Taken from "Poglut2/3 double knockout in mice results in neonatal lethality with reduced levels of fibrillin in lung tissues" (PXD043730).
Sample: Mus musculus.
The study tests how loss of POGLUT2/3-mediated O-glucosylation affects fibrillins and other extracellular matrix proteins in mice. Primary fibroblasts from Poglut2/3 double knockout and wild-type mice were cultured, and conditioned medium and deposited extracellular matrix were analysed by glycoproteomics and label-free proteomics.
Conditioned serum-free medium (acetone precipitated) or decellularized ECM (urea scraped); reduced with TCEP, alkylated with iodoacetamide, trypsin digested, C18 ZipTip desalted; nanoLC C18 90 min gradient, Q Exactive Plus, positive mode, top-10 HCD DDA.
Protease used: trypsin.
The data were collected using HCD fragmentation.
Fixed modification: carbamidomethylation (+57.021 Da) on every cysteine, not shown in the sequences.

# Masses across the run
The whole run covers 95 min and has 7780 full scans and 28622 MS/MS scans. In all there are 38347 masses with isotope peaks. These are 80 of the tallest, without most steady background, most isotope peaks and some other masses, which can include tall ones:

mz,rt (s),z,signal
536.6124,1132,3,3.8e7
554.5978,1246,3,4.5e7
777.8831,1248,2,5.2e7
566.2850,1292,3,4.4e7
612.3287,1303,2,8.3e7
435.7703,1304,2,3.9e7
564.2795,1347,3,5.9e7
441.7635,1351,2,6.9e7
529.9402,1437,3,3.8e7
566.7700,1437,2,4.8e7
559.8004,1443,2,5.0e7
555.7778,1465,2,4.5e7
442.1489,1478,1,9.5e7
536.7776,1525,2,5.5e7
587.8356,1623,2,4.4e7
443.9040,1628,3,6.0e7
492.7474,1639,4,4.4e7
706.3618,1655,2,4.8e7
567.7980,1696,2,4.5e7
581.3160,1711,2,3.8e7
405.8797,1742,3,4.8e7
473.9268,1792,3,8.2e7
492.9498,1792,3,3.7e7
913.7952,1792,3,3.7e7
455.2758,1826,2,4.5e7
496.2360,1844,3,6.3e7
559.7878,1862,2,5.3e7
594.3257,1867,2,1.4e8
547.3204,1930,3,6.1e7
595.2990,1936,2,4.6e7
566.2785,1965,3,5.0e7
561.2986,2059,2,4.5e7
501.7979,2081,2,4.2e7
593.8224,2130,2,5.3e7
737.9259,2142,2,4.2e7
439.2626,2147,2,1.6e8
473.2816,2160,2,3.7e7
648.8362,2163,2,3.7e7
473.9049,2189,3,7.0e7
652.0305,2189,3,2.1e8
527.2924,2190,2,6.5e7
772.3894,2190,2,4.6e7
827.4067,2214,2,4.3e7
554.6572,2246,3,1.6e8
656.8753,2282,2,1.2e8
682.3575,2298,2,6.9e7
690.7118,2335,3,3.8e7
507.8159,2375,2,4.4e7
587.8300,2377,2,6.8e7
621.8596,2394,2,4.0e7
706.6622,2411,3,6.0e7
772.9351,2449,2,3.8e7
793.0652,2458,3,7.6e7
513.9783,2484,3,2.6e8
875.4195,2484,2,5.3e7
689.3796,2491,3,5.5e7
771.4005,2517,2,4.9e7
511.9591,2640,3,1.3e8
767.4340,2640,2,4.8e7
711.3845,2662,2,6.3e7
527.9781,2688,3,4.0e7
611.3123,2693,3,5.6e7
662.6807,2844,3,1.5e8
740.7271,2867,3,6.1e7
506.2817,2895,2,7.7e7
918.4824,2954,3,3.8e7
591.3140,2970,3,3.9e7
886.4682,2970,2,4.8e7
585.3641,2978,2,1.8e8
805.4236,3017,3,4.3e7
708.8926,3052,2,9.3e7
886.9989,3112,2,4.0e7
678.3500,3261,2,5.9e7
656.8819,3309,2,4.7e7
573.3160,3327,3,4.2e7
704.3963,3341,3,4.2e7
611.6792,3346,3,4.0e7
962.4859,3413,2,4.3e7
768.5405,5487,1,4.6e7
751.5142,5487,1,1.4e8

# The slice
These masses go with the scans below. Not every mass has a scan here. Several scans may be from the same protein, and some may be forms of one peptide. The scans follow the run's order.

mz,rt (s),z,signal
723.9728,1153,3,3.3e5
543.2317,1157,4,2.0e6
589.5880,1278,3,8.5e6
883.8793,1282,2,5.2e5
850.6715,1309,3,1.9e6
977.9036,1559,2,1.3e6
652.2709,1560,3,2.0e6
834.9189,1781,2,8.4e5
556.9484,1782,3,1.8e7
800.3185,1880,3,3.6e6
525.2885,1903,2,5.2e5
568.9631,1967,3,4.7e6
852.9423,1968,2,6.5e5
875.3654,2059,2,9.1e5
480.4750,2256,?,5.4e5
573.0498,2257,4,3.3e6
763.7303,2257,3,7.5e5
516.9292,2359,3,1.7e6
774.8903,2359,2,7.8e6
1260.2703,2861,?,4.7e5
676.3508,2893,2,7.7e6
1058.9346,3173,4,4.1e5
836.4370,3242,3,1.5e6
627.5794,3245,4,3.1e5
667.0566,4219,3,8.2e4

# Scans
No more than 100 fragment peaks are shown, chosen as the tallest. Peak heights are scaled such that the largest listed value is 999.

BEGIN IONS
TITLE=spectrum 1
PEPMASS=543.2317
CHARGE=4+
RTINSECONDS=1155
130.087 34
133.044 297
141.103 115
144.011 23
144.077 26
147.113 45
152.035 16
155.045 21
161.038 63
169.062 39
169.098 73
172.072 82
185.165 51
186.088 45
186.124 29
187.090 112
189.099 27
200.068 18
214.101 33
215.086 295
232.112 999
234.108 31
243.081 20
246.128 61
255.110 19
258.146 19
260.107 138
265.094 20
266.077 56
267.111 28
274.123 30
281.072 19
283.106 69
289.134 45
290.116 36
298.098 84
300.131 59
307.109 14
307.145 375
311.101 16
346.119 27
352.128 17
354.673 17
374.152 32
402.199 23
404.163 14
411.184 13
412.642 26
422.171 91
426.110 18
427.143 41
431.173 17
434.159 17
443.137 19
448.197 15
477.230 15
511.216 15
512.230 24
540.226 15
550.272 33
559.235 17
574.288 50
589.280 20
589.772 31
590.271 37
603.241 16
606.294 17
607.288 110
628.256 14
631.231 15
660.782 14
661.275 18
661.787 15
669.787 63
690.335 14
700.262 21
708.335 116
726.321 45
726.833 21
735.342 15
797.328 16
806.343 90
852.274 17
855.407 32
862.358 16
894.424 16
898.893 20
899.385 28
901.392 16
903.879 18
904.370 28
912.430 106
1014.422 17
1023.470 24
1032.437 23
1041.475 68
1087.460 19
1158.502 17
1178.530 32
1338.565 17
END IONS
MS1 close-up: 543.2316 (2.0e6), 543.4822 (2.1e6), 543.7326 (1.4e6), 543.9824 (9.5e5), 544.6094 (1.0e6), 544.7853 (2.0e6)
Proposed peptide: CVNGQCICHEGFTGKDCK (very strong)
Protein: Tenascin (Tnc, Q80YX1)
Annotation: 130.087: y(1)-NH3; 133.044: a(1); 144.077: int. NG-CO; 147.113: y(1); 172.072: int. NG; 186.088: int. GQ; 186.124: int. GK; 232.112: a(2); 246.128: int. CI-CO; 260.107: b(2); 267.111: int. HE; 274.123: int. CI; 289.134: y(2)-H2O; 290.116: y(2)-NH3; 298.098: int. CH; 300.131: int. NGQ; 307.145: y(2); 346.119: int. GQC; 354.673: y(6)++; 374.152: b(3); 402.199: int. TGKD; 404.163: y(3)-H2O; 411.184: int. ICH; 422.171: y(3); 427.143: int. CHE; 431.173: b(4); 512.230: y(9)-H2O++; 540.226: int. ICHE; 550.272: y(4); 559.235: b(5); 589.280: y(5)-H2O; 589.772: y(10)++; 590.271: y(5)-NH3; 607.288: y(5); 660.782: y(11)-H2O++; 661.275: y(11)-NH3++; 669.787: y(11)++; 690.335: y(6)-H2O; 708.335: y(6); 726.321: y(12)++; 797.328: y(13)-H2O++; 806.343: y(13)++; 855.407: y(7); 894.424: y(8)-H2O; 898.893: y(15)++; 912.430: y(8); 1023.470: y(9)-H2O; 1041.475: y(9); 1178.530: y(10); 1338.565: y(11)

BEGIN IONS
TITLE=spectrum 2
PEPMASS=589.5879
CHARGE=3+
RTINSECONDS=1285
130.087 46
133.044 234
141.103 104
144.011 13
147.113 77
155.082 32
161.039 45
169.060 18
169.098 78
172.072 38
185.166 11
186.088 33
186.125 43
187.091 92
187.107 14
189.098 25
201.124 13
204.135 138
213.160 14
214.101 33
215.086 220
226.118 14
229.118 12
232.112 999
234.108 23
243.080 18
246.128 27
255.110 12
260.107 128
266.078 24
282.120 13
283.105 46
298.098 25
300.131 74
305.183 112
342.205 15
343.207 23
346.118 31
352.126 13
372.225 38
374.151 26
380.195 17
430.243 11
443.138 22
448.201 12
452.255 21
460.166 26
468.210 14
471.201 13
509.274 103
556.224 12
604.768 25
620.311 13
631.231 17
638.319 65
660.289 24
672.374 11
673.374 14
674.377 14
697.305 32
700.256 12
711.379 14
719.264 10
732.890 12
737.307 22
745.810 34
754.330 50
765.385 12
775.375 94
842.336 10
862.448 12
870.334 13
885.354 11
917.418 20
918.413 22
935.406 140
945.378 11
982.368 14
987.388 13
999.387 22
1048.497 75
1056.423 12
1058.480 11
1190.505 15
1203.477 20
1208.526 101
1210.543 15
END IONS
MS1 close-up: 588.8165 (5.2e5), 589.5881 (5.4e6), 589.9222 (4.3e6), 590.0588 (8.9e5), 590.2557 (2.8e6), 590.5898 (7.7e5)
Against scan 1, the neutral mass is about 403.16 Da lighter. Shared peaks include scan 1's b(2), b(3) and y(1). Shifted by that mass: that scan's y(5) to 204.135 (y(2) here), y(6) to 305.183 (y(3) here), y(7) to 452.255 (y(4) here), y(8) to 509.274 (y(5) here), y(9) to 638.319 (y(6) here).
Proposed peptide: CVNGQCICHEGFTGK (very strong)
Protein: Tenascin (Tnc, Q80YX1)
Annotation: 130.087: y(1)-NH3; 133.044: a(1); 147.113: y(1); 172.072: int. NG; 186.088: int. GQ; 186.125: y(2)-H2O; 187.107: y(2)-NH3; 204.135: y(2); 232.112: a(2); 260.107: b(2); 298.098: int. CH; 300.131: int. NGQ; 305.183: y(3); 346.118: int. GQC; 374.151: b(3); 452.255: y(4); 460.166: int. NGQC; 468.210: y(8)++; 471.201: int. HEGF; 509.274: y(5); 556.224: b(9)-H2O++; 604.768: y(10)++; 620.311: y(6)-H2O; 638.319: y(6); 660.289: y(11)-NH3++; 697.305: y(12)++; 719.264: b(6); 745.810: y(13)-NH3++; 754.330: y(13)++; 775.375: y(7); 935.406: y(8); 1048.497: y(9); 1190.505: y(10)-H2O; 1208.526: y(10)

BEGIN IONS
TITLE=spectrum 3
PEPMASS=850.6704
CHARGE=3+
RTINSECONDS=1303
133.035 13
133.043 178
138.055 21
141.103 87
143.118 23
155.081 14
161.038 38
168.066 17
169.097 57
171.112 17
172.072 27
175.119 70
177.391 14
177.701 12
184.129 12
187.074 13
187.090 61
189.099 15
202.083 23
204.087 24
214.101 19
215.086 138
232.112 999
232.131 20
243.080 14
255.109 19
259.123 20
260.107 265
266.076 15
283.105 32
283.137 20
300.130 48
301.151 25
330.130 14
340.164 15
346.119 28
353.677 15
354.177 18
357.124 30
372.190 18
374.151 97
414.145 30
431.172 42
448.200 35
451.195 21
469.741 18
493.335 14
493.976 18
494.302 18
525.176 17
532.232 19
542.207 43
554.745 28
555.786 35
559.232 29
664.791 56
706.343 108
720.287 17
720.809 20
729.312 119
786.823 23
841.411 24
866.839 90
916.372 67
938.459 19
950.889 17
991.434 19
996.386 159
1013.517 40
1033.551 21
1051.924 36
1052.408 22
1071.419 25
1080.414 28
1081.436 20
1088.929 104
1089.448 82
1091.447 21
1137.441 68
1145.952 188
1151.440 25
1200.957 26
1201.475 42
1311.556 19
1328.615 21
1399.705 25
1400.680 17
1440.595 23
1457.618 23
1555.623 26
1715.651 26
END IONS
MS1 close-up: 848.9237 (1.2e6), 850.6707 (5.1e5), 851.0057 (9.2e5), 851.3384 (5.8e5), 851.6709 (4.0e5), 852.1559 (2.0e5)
Proposed peptide: CVNGQCVCDEGYTGEDCSQRR (very strong)
Protein: Tenascin (Tnc, Q80YX1)
Annotation: 133.043: a(1); 172.072: int. NG; 175.119: y(1); 187.074: int. EG; 232.112: a(2); 260.107: b(2); 300.130: int. NGQ; 346.119: int. GQC; 353.677: y(5)++; 357.124: b(3)-NH3; 374.151: b(3); 414.145: b(4)-NH3; 431.172: b(4); 532.232: int. CSQR; 542.207: b(5)-NH3; 554.745: y(9)++; 559.232: b(5); 664.791: y(11)++; 706.343: y(5); 729.312: y(12)++; 786.823: y(13)++; 866.839: y(14)++; 916.372: y(15)++; 996.386: y(16)++; 1080.414: y(18)-NH3++; 1088.929: y(18)++; 1091.447: y(9)-NH3; 1137.441: y(19)-NH3++; 1145.952: y(19)++; 1311.556: y(11)-NH3; 1440.595: y(12)-NH3; 1457.618: y(12); 1555.623: y(13)-NH3; 1715.651: y(14)-NH3

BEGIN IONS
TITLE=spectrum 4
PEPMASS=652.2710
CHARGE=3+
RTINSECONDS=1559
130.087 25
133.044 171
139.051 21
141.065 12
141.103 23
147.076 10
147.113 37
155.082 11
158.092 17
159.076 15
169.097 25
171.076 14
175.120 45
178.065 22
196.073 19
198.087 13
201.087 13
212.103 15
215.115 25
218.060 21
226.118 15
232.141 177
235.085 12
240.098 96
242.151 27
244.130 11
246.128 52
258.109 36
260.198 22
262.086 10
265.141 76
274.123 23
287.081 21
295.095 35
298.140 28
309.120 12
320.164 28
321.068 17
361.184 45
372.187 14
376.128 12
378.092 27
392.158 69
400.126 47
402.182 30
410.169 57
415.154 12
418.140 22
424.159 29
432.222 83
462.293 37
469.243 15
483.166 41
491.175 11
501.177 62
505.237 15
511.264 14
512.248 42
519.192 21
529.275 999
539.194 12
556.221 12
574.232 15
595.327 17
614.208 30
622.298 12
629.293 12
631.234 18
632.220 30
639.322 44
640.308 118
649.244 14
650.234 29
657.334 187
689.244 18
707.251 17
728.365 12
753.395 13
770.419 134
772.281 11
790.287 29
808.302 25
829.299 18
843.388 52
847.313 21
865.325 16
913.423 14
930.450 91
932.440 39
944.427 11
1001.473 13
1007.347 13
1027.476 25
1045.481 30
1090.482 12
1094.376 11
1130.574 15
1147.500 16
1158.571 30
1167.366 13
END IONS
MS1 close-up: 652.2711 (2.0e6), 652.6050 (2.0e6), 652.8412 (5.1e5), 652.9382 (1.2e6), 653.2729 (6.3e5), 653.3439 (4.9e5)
Proposed peptide: EQCTMGTGCCLQPAEGR (very strong)
Protein: Tenascin (Tnc, Q80YX1)
Annotation: 133.044: immonium C(cam); 141.065: int. GT-H2O; 141.103: int. PA-CO; 158.092: y(1)-NH3; 159.076: int. GT; 169.097: int. PA; 175.120: y(1); 201.087: int. AE; 215.115: y(2)-NH3; 218.060: int. GC; 226.118: int. QP; 232.141: y(2); 240.098: b(2)-H2O; 242.151: int. LQ; 246.128: int. CL-CO; 258.109: b(2); 262.086: int. CT; 265.141: y(5)++; 274.123: int. CL; 298.140: int. PAE; 320.164: y(6)-H2O++; 321.068: int. CC; 361.184: y(3); 376.128: int. GTGC; 378.092: int. GCC; 400.126: b(3)-H2O; 402.182: int. CLQ; 418.140: b(3); 432.222: y(4); 491.175: int. GCCL; 501.177: b(4)-H2O; 511.264: y(5)-H2O; 512.248: y(5)-NH3; 519.192: b(4); 529.275: y(5); 632.220: b(5)-H2O; 639.322: y(6)-H2O; 640.308: y(6)-NH3; 650.234: b(5); 657.334: y(6); 689.244: b(6)-H2O; 707.251: b(6); 753.395: y(7)-NH3; 770.419: y(7); 790.287: b(7)-H2O; 808.302: b(7); 847.313: b(8)-H2O; 865.325: b(8); 913.423: y(8)-NH3; 930.450: y(8); 1007.347: b(9)-H2O; 1090.482: y(9); 1147.500: y(10); 1167.366: b(10)-H2O
Apparently also in the isolation window: DRDLEVDTTLK (2+, m/z 652.84): 147.113: y(1); 260.198: y(2); 462.293: y(4); 629.293: b(5); 728.365: b(6); 843.388: b(7); 1045.481: b(9); 1158.571: b(10)

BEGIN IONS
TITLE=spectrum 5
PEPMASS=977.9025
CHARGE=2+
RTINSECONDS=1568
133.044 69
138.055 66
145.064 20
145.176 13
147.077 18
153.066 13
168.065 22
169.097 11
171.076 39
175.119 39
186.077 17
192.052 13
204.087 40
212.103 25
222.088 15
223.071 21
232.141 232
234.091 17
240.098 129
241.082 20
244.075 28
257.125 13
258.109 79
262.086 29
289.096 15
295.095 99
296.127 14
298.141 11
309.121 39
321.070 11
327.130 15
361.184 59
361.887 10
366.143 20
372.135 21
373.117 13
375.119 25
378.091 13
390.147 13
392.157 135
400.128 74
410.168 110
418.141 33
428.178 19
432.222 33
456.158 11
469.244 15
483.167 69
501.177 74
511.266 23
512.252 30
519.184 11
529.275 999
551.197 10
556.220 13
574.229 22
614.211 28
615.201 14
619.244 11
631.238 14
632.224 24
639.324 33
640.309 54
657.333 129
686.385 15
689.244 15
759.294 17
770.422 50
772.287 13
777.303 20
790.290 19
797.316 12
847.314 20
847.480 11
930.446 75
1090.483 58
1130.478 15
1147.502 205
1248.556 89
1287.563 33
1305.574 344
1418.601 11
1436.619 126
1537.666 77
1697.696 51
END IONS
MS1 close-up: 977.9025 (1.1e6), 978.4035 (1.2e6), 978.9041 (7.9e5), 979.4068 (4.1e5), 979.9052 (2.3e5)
Same neutral mass as scan 4, in a different charge state and at about the same time. The peaks in common include that scan's y(3), y(4), y(5), y(6), y(7), y(8), y(9) and y(10).
Proposed peptide: EQCTMGTGCCLQPAEGR (very strong)
Protein: Tenascin (Tnc, Q80YX1)
Annotation: 133.044: immonium C(cam); 169.097: int. PA; 175.119: y(1); 232.141: y(2); 234.091: int. CT-CO; 240.098: b(2)-H2O; 241.082: b(2)-NH3; 244.075: int. CT-H2O; 258.109: b(2); 262.086: int. CT; 289.096: int. QC; 298.141: int. PAE; 321.070: int. CC; 361.184: y(3); 378.091: int. GCC; 390.147: a(3); 400.128: b(3)-H2O; 418.141: b(3); 432.222: y(4); 501.177: b(4)-H2O; 511.266: y(5)-H2O; 512.252: y(5)-NH3; 519.184: b(4); 529.275: y(5); 632.224: b(5)-H2O; 639.324: y(6)-H2O; 640.309: y(6)-NH3; 657.333: y(6); 689.244: b(6)-H2O; 770.422: y(7); 790.290: b(7)-H2O; 847.314: b(8)-H2O; 930.446: y(8); 1090.483: y(9); 1130.478: y(10)-NH3; 1147.502: y(10); 1248.556: y(11); 1287.563: y(12)-H2O; 1305.574: y(12); 1418.601: y(13)-H2O; 1436.619: y(13); 1537.666: y(14); 1697.696: y(15)

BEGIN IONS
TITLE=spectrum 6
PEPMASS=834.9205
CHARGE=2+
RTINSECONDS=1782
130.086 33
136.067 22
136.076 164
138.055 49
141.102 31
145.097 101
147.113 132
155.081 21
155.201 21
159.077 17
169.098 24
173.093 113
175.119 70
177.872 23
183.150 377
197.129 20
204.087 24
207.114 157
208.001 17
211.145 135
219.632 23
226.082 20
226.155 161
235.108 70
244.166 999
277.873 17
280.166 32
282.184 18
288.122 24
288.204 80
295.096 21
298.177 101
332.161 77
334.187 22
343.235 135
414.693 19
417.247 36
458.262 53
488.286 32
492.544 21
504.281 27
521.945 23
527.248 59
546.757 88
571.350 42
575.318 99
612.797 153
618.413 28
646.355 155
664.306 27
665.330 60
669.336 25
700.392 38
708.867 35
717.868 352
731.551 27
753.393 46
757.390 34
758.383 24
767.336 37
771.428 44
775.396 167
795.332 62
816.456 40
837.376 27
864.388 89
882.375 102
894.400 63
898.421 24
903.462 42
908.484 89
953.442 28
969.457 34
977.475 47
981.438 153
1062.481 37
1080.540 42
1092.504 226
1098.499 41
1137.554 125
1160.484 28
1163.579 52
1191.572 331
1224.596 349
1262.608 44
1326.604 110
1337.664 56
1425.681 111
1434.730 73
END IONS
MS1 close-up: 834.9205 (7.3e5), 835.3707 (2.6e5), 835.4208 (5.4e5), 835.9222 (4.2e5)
Proposed peptide: YAPISGGDHAEIDVPK (very strong)
Protein: Tenascin (Tnc, Q80YX1)
Annotation: 130.086: y(1)-NH3; 136.076: immonium Y; 141.102: int. AP-CO; 147.113: y(1); 169.098: int. AP; 183.150: int. PI-CO; 197.129: int. VP; 207.114: a(2); 211.145: int. PI; 226.155: y(2)-H2O; 235.108: b(2); 244.166: y(2); 280.166: int. PIS-H2O; 282.184: int. API; 298.177: int. PIS; 332.161: b(3); 343.235: y(3); 458.262: y(4); 527.248: int. PISGGD; 571.350: y(5); 612.797: y(12)++; 669.336: y(13)++; 700.392: y(6); 708.867: y(14)-H2O++; 717.868: y(14)++; 753.393: y(15)++; 771.428: y(7); 898.421: b(9); 908.484: y(8); 969.457: b(10); 1080.540: y(10); 1098.499: b(11); 1137.554: y(11); 1224.596: y(12); 1326.604: b(13); 1337.664: y(13); 1425.681: b(14); 1434.730: y(14)

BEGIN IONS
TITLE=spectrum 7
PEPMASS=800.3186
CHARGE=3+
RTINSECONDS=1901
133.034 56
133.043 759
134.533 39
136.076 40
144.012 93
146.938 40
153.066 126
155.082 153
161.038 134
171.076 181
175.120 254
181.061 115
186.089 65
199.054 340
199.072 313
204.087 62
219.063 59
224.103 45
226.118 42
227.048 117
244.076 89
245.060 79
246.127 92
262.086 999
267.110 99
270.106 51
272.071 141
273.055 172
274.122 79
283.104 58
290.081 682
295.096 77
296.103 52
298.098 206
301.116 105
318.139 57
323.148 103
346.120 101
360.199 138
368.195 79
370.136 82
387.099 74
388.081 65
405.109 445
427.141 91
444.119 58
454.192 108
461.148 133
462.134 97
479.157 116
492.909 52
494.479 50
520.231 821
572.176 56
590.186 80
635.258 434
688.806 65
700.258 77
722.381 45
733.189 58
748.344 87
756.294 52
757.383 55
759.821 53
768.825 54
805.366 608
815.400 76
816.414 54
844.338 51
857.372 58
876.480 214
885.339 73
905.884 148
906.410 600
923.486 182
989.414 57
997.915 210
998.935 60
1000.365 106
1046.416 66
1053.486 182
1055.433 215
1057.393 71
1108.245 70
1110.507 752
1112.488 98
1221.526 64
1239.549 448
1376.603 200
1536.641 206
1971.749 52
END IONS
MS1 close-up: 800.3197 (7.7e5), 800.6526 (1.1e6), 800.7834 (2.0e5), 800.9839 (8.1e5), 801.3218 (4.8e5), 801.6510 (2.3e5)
Proposed peptide: CEDGQCICHEGFTGLDCGQR (very strong)
Protein: Tenascin (Tnc, Q80YX1)
Annotation: 133.043: a(1); 175.120: y(1); 186.089: int. GQ; 246.127: int. CI-CO; 262.086: a(2); 267.110: int. HE; 272.071: b(2)-H2O; 274.122: int. CI; 290.081: b(2); 298.098: int. CH; 301.116: int. DGQ; 346.120: int. GQC; 360.199: y(3); 387.099: b(3)-H2O; 405.109: b(3); 427.141: int. CHE; 444.119: b(4)-H2O; 461.148: int. DGQC; 462.134: b(4); 520.231: y(4); 572.176: b(5)-H2O; 590.186: b(5); 635.258: y(5); 688.806: y(12)++; 733.189: b(6)-NH3; 748.344: y(6); 759.821: y(13)-H2O++; 768.825: y(13)++; 805.366: y(7); 906.410: y(8); 989.414: y(17)-NH3++; 997.915: y(17)++; 1046.416: y(18)-H2O++; 1053.486: y(9); 1055.433: y(18)++; 1110.507: y(10); 1221.526: y(11)-H2O; 1239.549: y(11); 1376.603: y(12); 1536.641: y(13)

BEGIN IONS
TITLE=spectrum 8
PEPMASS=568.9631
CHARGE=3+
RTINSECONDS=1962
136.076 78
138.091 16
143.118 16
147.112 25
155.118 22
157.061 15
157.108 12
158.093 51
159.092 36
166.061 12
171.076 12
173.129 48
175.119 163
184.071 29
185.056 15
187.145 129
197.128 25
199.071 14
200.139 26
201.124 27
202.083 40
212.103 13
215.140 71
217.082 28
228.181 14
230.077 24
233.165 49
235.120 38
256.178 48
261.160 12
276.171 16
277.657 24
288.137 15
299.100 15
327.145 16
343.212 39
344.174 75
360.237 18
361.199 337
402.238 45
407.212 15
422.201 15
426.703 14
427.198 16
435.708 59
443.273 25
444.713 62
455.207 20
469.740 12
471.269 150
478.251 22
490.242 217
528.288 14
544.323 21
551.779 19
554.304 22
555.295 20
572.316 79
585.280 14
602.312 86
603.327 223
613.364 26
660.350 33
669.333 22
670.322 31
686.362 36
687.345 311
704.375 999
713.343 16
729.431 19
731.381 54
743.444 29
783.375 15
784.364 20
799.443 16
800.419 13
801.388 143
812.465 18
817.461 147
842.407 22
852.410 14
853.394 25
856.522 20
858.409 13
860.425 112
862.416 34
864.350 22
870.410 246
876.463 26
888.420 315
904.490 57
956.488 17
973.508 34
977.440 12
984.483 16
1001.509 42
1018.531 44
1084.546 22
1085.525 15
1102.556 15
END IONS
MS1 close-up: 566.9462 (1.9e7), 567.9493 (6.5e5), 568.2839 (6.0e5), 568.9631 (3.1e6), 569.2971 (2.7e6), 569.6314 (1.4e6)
Proposed peptide: RVSQTDNSITLEWR (very strong)
Protein: Tenascin (Tnc, Q80YX1)
Annotation: 157.108: y(1)-H2O; 158.093: y(1)-NH3; 159.092: immonium W; 173.129: int. SI-CO; 175.119: y(1); 184.071: int. NS-H2O; 187.145: int. IT-CO; 197.128: int. IT-H2O; 199.071: int. TD-H2O; 201.124: int. SI; 202.083: int. NS; 215.140: int. IT; 217.082: int. TD; 228.181: a(2); 230.077: int. DN; 256.178: b(2); 277.657: b(5)-H2O++; 343.212: b(3); 344.174: b(6)++; 361.199: y(2); 435.708: b(8)-H2O++; 443.273: a(4); 444.713: b(8)++; 471.269: b(4); 490.242: y(3); 544.323: a(5); 551.779: b(10)++; 554.304: b(5)-H2O; 555.295: b(5)-NH3; 572.316: b(5); 603.327: y(4); 669.333: b(6)-H2O; 670.322: b(6)-NH3; 686.362: y(5)-H2O; 687.345: b(6); 704.375: y(5); 783.375: b(7)-H2O; 784.364: b(7)-NH3; 799.443: y(6)-H2O; 801.388: b(7); 817.461: y(6); 860.425: a(8); 870.410: b(8)-H2O; 888.420: b(8); 904.490: y(7); 973.508: a(9); 984.483: b(9)-NH3; 1001.509: b(9); 1018.531: y(8); 1084.546: b(10)-H2O; 1085.525: b(10)-NH3; 1102.556: b(10)

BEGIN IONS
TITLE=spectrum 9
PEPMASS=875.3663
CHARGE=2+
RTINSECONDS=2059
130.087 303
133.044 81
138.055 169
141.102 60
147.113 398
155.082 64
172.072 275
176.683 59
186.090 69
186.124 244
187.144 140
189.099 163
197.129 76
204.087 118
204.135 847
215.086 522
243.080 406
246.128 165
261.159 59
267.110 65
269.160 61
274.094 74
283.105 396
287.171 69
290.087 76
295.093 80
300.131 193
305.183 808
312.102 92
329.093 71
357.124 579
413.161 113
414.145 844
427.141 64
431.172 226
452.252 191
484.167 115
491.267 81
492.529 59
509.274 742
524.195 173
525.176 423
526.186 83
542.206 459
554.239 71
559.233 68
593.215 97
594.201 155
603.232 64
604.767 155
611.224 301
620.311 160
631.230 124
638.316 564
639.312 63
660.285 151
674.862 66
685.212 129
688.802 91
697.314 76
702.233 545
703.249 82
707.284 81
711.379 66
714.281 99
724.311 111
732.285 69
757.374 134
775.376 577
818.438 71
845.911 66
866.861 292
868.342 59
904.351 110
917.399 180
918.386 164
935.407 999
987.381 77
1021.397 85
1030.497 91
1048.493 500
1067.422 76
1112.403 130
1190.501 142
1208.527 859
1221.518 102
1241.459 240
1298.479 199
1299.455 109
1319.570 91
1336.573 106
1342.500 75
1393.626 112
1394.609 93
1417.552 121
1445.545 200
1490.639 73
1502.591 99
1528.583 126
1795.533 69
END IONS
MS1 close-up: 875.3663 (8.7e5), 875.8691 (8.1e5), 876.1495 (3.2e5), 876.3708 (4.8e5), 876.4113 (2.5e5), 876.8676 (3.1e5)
Proposed peptide: CVNGQ[Ammonia-loss]CICHEGFTGK (very weak); alternatively CVN[Ammonia-loss]GQCICHEGFTGK (very weak)
Protein: Tenascin (Tnc, Q80YX1), if the peptide is right
Annotation (top candidate): 130.087: y(1)-NH3; 133.044: a(1); 147.113: y(1); 172.072: int. NG; 186.124: y(2)-H2O; 204.135: y(2); 267.110: int. HE; 283.105: int. NGQ[Ammonia-loss]; 287.171: y(3)-H2O; 305.183: y(3); 329.093: int. GQ[Ammonia-loss]C; 357.124: b(3)-NH3; 413.161: b(4)-H2O; 414.145: b(4)-NH3; 427.141: int. CHE; 431.172: b(4); 452.252: y(4); 491.267: y(5)-H2O; 509.274: y(5); 524.195: b(5)-H2O; 525.176: b(5)-NH3; 542.206: b(5); 604.767: y(10)++; 620.311: y(6)-H2O; 638.316: y(6); 660.285: y(11)++; 685.212: b(6)-NH3; 688.802: y(12)++; 702.233: b(6); 714.281: b(12)-H2O++; 757.374: y(7)-H2O; 775.376: y(7); 866.861: precursor-NH3++; 917.399: y(8)-H2O; 918.386: y(8)-NH3; 935.407: y(8); 1030.497: y(9)-H2O; 1048.493: y(9); 1112.403: b(9); 1190.501: y(10)-H2O; 1208.527: y(10); 1241.459: b(10); 1298.479: b(11); 1319.570: y(11); 1417.552: a(12); 1445.545: b(12); 1490.639: y(13); 1528.583: b(13)-H2O

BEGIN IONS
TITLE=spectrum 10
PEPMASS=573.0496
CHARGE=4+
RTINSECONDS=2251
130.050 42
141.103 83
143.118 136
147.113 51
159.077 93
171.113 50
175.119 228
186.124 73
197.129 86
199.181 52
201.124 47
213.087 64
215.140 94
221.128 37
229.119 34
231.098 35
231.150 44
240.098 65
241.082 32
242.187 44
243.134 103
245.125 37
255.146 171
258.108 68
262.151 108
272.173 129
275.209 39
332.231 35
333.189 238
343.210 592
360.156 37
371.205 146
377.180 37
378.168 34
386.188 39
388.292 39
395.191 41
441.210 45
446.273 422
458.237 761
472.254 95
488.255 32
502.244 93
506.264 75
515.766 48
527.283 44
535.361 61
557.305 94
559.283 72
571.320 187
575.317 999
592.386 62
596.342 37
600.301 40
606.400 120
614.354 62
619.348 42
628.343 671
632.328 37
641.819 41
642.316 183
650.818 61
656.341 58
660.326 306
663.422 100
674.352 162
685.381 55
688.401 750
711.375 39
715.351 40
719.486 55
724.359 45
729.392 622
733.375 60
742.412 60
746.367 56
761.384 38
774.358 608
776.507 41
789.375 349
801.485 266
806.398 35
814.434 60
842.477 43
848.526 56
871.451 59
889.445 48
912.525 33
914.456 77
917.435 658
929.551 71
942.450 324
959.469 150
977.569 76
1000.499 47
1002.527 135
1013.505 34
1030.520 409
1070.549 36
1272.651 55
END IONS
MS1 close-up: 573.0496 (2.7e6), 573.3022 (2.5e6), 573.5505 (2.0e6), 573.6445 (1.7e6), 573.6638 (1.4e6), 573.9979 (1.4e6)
Proposed peptide: RVDMASNPAKETFITGLDAPR (very strong)
Protein: Tenascin (Tnc, Q80YX1)
Annotation: 175.119: y(1); 255.146: y(2)-NH3; 272.173: y(2); 343.210: y(3); 360.156: int. ETF-H2O; 371.205: b(3); 378.168: int. ETF; 441.210: y(4)-NH3; 458.237: y(4); 502.244: b(4); 506.264: int. KETF; 527.283: int. PAKET; 571.320: y(5); 600.301: b(11)++; 628.343: y(6); 641.819: b(12)-H2O++; 650.818: b(12)++; 674.352: int. PAKETF; 711.375: y(7)-H2O; 715.351: b(13)-H2O++; 724.359: b(13)++; 729.392: y(7); 746.367: a(7); 774.358: b(7); 842.477: y(8); 914.456: a(9); 942.450: b(9); 1000.499: b(19)-H2O++; 1070.549: b(10)

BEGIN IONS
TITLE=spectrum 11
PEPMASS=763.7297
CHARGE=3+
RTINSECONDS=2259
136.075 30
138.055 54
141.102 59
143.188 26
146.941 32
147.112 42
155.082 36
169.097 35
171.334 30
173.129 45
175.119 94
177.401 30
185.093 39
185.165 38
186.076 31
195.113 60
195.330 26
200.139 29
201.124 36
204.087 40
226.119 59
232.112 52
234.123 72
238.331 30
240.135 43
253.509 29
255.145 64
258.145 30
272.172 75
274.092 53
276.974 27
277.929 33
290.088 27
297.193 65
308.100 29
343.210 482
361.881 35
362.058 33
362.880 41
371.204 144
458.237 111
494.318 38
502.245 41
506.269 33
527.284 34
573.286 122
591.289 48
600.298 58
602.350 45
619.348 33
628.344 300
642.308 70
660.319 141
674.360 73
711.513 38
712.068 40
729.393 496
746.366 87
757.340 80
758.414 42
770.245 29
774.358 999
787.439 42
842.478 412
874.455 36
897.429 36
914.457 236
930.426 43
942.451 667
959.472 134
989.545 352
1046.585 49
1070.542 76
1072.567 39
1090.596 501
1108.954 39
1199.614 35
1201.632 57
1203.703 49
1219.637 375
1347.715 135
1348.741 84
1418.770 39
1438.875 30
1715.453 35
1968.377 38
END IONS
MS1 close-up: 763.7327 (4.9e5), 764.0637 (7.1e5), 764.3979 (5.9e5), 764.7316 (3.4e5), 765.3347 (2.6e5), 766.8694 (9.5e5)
Same neutral mass as scan 10, in a different charge state and at about the same time. Shared peaks include scan 10's b(11)++, y(1), y(2), y(3), y(4), y(6), y(7) and y(8).
Proposed peptide: RVDMASNPAKETFITGLDAPR (very strong)
Protein: Tenascin (Tnc, Q80YX1)
Annotation: 141.102: int. PA-CO; 169.097: int. PA; 175.119: y(1); 200.139: int. AK; 240.135: int. KE-H2O; 255.145: y(2)-NH3; 258.145: int. KE; 272.172: y(2); 297.193: int. PAK; 343.210: y(3); 371.204: b(3); 458.237: y(4); 502.245: b(4); 527.284: int. PAKET; 573.286: b(5); 591.289: b(11)-H2O++; 600.298: b(11)++; 628.344: y(6); 642.308: b(6)-H2O; 660.319: b(6); 674.360: y(12)++; 729.393: y(7); 746.366: a(7); 757.340: b(7)-NH3; 758.414: y(14)++; 774.358: b(7); 842.478: y(8); 914.457: a(9); 942.451: b(9); 989.545: y(9); 1070.542: b(10); 1072.567: y(10)-H2O; 1090.596: y(10); 1201.632: y(11)-H2O; 1219.637: y(11); 1347.715: y(12); 1418.770: y(13)

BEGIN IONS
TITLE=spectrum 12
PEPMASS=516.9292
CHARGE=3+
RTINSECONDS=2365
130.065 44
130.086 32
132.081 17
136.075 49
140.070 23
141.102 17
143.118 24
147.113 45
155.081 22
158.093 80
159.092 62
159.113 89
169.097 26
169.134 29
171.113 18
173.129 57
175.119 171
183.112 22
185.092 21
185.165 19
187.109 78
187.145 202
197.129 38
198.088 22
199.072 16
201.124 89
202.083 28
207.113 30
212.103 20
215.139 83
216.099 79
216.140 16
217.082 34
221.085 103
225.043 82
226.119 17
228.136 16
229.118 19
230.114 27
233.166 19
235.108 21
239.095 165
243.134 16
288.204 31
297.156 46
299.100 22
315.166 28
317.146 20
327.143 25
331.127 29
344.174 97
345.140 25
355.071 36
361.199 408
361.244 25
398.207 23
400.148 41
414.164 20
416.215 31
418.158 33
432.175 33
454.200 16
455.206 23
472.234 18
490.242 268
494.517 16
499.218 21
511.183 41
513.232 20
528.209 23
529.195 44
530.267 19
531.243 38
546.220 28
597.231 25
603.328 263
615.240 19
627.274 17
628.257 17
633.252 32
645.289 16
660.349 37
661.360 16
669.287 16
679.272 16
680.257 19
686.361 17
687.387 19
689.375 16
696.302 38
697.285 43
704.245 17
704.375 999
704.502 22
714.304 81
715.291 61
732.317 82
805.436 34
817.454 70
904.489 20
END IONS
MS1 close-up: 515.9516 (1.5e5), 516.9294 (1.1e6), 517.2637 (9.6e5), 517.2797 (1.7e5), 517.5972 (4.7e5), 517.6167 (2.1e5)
Against scan 8, this peptide measures about 156.10 Da lighter. Shared peaks include that scan's y(1), y(2), y(3), y(4), y(5), y(6) and y(7). Shifted by that mass: scan 8's b(3) to 187.109 (b(2) here), b(4) to 315.166 (b(3) here), b(5) to 416.215 (b(4) here), b(6) to 531.243 (b(5) here), b(7) to 645.289 (b(6) here).
Proposed peptide: VSQTDNSITLEWR (very strong)
Protein: Tenascin (Tnc, Q80YX1)
Annotation: 158.093: y(1)-NH3; 159.092: immonium W; 159.113: a(2); 169.097: b(2)-H2O; 173.129: int. SI-CO; 175.119: y(1); 183.112: int. SI-H2O; 187.109: b(2); 187.145: int. IT-CO; 197.129: int. IT-H2O; 198.088: int. SQ-H2O; 199.072: int. TD-H2O; 201.124: int. SI; 202.083: int. NS; 212.103: int. QT-H2O; 215.139: int. IT; 216.099: int. SQ; 217.082: int. TD; 230.114: int. QT; 243.134: int. LE; 297.156: b(3)-H2O; 315.166: b(3); 317.146: int. SQT; 331.127: int. TDN; 344.174: y(2)-NH3; 345.140: int. QTD; 361.199: y(2); 398.207: b(4)-H2O; 416.215: b(4); 418.158: int. TDNS; 432.175: int. SQTD; 472.234: y(3)-H2O; 490.242: y(3); 513.232: b(5)-H2O; 531.243: b(5); 603.328: y(4); 627.274: b(6)-H2O; 628.257: b(6)-NH3; 645.289: b(6); 686.361: y(5)-H2O; 704.375: y(5); 714.304: b(7)-H2O; 715.291: b(7)-NH3; 732.317: b(7); 817.454: y(6); 904.489: y(7)

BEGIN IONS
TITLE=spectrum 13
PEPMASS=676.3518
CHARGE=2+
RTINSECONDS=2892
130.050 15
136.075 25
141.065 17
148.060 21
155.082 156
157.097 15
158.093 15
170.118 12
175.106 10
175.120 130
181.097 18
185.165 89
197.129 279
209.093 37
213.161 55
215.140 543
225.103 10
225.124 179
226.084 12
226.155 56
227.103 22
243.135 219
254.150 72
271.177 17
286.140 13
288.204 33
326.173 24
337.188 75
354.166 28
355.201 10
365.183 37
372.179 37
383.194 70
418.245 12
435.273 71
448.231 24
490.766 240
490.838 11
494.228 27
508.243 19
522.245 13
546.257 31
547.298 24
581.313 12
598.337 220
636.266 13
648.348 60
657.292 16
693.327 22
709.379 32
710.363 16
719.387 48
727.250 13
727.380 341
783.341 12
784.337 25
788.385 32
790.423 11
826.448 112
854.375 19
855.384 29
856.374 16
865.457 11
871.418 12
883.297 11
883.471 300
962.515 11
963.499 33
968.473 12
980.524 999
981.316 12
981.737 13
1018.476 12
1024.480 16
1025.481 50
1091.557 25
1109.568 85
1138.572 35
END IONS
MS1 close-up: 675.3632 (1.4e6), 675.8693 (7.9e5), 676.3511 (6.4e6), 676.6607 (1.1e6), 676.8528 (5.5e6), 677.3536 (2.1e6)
Proposed peptide: ELEPGVEYFIR (very strong)
Protein: Tenascin (Tnc, Q80YX1)
Annotation: 136.075: immonium Y; 155.082: int. PG; 157.097: int. GV; 158.093: y(1)-NH3; 175.120: y(1); 209.093: int. EP-H2O; 215.140: a(2); 225.124: b(2)-H2O; 227.103: int. EP; 243.135: b(2); 254.150: int. PGV; 271.177: y(2)-NH3; 286.140: int. GVE; 288.204: y(2); 354.166: b(3)-H2O; 372.179: b(3); 383.194: int. EPGV; 418.245: y(3)-NH3; 435.273: y(3); 490.766: y(8)++; 508.243: b(5)-H2O; 546.257: int. PGVEY; 581.313: y(4)-NH3; 598.337: y(4); 693.327: int. PGVEYF; 727.380: y(5); 826.448: y(6); 865.457: y(7)-H2O; 883.471: y(7); 962.515: y(8)-H2O; 963.499: y(8)-NH3; 980.524: y(8); 1091.557: y(9)-H2O; 1109.568: y(9)
Apparently also in the isolation window: VIIGLAFDCVDK (2+, m/z 675.36): 213.161: b(2); 636.266: y(5); 783.341: y(6); 854.375: y(7); 1024.480: y(9)

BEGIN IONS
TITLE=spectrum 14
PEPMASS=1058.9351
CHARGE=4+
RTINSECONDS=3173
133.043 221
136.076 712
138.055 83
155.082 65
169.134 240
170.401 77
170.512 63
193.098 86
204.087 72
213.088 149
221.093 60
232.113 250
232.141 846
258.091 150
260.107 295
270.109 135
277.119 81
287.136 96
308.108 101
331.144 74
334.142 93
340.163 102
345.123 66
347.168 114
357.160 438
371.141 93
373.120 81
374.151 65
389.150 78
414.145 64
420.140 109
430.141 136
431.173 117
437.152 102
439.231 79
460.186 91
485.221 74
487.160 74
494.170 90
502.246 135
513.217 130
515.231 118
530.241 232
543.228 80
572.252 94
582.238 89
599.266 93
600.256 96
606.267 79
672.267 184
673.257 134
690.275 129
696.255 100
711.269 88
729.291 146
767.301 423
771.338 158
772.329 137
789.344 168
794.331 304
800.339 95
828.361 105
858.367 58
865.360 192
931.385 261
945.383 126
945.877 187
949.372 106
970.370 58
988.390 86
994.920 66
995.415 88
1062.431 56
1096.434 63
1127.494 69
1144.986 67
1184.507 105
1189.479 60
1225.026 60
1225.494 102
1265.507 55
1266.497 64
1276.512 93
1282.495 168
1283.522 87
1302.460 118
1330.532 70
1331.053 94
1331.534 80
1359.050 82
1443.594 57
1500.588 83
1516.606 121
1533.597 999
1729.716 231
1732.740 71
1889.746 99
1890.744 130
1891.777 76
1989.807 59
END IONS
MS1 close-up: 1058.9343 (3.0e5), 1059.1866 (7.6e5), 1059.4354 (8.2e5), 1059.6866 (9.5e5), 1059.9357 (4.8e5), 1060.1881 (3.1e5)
Proposed peptide: CVNGVCVCFEGYAGPDCGLEVCPVPCSEEHGMCVDGR (very strong)
Protein: Tenascin (Tnc, Q80YX1)
Annotation: 133.043: a(1); 136.076: immonium Y; 155.082: int. GP; 193.098: int. GY-CO; 213.088: int. PD; 221.093: int. GY; 232.113: a(2); 232.141: y(2); 258.091: int. CP; 260.107: b(2); 270.109: int. GPD; 277.119: int. FE; 308.108: int. CF; 331.144: int. CGL; 334.142: int. FEG; 345.123: int. PCS; 347.168: y(3); 357.160: int. VCP; 373.120: int. PDC; 374.151: b(3); 389.150: y(7)-NH3++; 414.145: b(4)-NH3; 420.140: int. CVC; 430.141: int. GPDC; 431.173: b(4); 437.152: int. CFE; 460.186: int. CGLE; 494.170: int. CFEG; 502.246: a(5); 513.217: b(5)-NH3; 530.241: b(5); 543.228: int. PDCGL; 606.267: y(5); 672.267: b(6)-H2O; 690.275: b(6); 767.301: y(13)++; 771.338: b(7)-H2O; 789.344: b(7); 794.331: y(7); 865.360: y(15)++; 931.385: y(8); 945.383: y(16)++; 945.877: y(16)++ iso1; 949.372: b(8); 994.920: y(17)++; 995.415: y(17)++ iso1; 1096.434: b(9); 1189.479: y(10); 1225.494: b(10); 1276.512: y(11); 1282.495: b(11); 1330.532: y(23)++; 1359.050: y(24)++; 1516.606: b(13); 1533.597: y(13); 1729.716: y(15); 1889.746: y(16); 1890.744: y(16) iso1

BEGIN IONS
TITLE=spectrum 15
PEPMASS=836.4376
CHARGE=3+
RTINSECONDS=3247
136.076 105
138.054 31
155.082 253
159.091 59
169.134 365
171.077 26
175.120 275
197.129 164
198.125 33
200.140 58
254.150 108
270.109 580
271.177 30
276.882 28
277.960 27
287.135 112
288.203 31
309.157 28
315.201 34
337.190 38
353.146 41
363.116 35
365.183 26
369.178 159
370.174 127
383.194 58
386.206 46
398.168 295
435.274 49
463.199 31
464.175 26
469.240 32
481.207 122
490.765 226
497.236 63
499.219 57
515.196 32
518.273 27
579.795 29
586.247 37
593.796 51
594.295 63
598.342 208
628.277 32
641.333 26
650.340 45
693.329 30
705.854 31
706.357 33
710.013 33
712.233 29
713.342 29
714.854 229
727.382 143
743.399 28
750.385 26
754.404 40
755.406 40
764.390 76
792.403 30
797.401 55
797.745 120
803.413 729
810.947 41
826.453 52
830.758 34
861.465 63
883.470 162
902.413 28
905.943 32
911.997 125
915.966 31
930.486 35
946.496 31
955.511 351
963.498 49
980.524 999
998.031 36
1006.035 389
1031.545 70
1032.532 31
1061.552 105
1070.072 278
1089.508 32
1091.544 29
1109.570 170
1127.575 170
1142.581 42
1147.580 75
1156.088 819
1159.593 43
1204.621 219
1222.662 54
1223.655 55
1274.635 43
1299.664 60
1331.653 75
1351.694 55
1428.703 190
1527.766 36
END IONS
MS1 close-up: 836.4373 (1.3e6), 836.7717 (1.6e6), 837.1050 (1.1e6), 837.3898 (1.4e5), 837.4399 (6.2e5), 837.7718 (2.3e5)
Against scan 13, this peptide measures about 1155.60 Da heavier. Recurring here: scan 13's y(3), y(4), y(5), y(6), y(7), y(8), y(8)++ and y(9). Moved by the same mass: scan 13's b(3) to 1527.766 (b(14) here).
Proposed peptide: VPGDQTSTTIRELEPGVEYFIR (very strong)
Protein: Tenascin (Tnc, Q80YX1)
Annotation: 136.076: immonium Y; 155.082: int. PG; 169.134: a(2); 175.120: y(1); 197.129: b(2); 254.150: b(3); 270.109: int. PGD; 271.177: y(2)-NH3; 288.203: y(2); 369.178: b(4); 383.194: int. EPGV; 398.168: int. PGDQ; 435.274: y(3); 469.240: a(5); 490.765: y(8)++; 497.236: b(5); 499.219: int. PGDQT; 586.247: int. PGDQTS; 598.342: y(4); 693.329: int. PGVEYF; 727.382: y(5); 754.404: y(12)++; 764.390: b(14)++; 803.413: y(21)+++; 810.947: y(13)++; 826.453: y(6); 830.758: precursor-NH3+++; 861.465: y(14)++; 883.470: y(7); 911.997: y(15)++; 946.496: y(16)-H2O++; 955.511: y(16)++; 963.498: y(8)-NH3; 980.524: y(8); 1006.035: y(17)++; 1061.552: y(18)-NH3++; 1070.072: y(18)++; 1109.570: y(9); 1127.575: y(19)++; 1147.580: y(20)-NH3++; 1156.088: y(20)++; 1204.621: y(21)++; 1222.662: y(10); 1223.655: y(10) iso1; 1351.694: y(11); 1527.766: b(14)

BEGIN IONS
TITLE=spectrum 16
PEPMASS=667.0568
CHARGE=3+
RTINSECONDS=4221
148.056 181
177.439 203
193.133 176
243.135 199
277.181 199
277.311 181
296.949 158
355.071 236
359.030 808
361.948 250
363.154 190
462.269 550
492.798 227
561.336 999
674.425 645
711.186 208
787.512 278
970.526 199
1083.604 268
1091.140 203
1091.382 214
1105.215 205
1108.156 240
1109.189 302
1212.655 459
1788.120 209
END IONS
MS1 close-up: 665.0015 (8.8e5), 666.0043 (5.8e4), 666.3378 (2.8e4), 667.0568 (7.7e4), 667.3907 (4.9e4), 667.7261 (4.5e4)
Proposed peptide: ELLSRLEELELLVSSLR (strong)
Protein: Tenascin (Tnc, Q80YX1)
Annotation: 243.135: b(2); 462.269: y(4); 561.336: y(5); 674.425: y(6); 787.512: y(7); 970.526: b(8); 1083.604: b(9); 1212.655: b(10)

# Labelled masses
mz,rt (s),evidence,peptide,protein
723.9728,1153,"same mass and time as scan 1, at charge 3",CVNGQCICHEGFTGKDCK,Tnc
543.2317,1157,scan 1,CVNGQCICHEGFTGKDCK,Tnc
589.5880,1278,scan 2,CVNGQCICHEGFTGK,Tnc
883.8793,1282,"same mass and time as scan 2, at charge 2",CVNGQCICHEGFTGK,Tnc
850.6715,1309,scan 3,CVNGQCVCDEGYTGEDCSQRR,Tnc
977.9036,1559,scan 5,EQCTMGTGCCLQPAEGR,Tnc
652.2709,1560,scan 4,EQCTMGTGCCLQPAEGR,Tnc
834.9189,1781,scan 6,YAPISGGDHAEIDVPK,Tnc
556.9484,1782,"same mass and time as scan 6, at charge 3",YAPISGGDHAEIDVPK,Tnc
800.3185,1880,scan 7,CEDGQCICHEGFTGLDCGQR,Tnc
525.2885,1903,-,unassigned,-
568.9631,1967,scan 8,RVSQTDNSITLEWR,Tnc
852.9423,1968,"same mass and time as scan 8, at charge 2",RVSQTDNSITLEWR,Tnc
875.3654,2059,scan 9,CVNGQ[Ammonia-loss]CICHEGFTGK (only a guess),"Tnc, if the peptide is right"
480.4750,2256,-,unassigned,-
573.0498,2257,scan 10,RVDMASNPAKETFITGLDAPR,Tnc
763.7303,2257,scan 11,RVDMASNPAKETFITGLDAPR,Tnc
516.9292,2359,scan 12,VSQTDNSITLEWR,Tnc
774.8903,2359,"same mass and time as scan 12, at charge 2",VSQTDNSITLEWR,Tnc
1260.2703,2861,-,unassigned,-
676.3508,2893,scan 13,ELEPGVEYFIR,Tnc
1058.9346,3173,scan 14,CVNGVCVCFEGYAGPDCGLEVCPVPCSEEHGMCVDGR,Tnc
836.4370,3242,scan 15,VPGDQTSTTIRELEPGVEYFIR,Tnc
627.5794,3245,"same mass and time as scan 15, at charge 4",VPGDQTSTTIRELEPGVEYFIR,Tnc
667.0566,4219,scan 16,ELLSRLEELELLVSSLR,Tnc

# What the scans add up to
- Scans 1, 2, 3, 4, 5, 6, 7, 8, 10, 11, 12, 13, 14, 15 and 16: 13 peptides of Tenascin (Tnc, Q80YX1). These scans cover residues 121-154, 231-267, 418-438, 542-559, 573-592, 670-691, 877-897, 901-914 and 927-942 of its 2110 residues. Scan 9 may belong here too.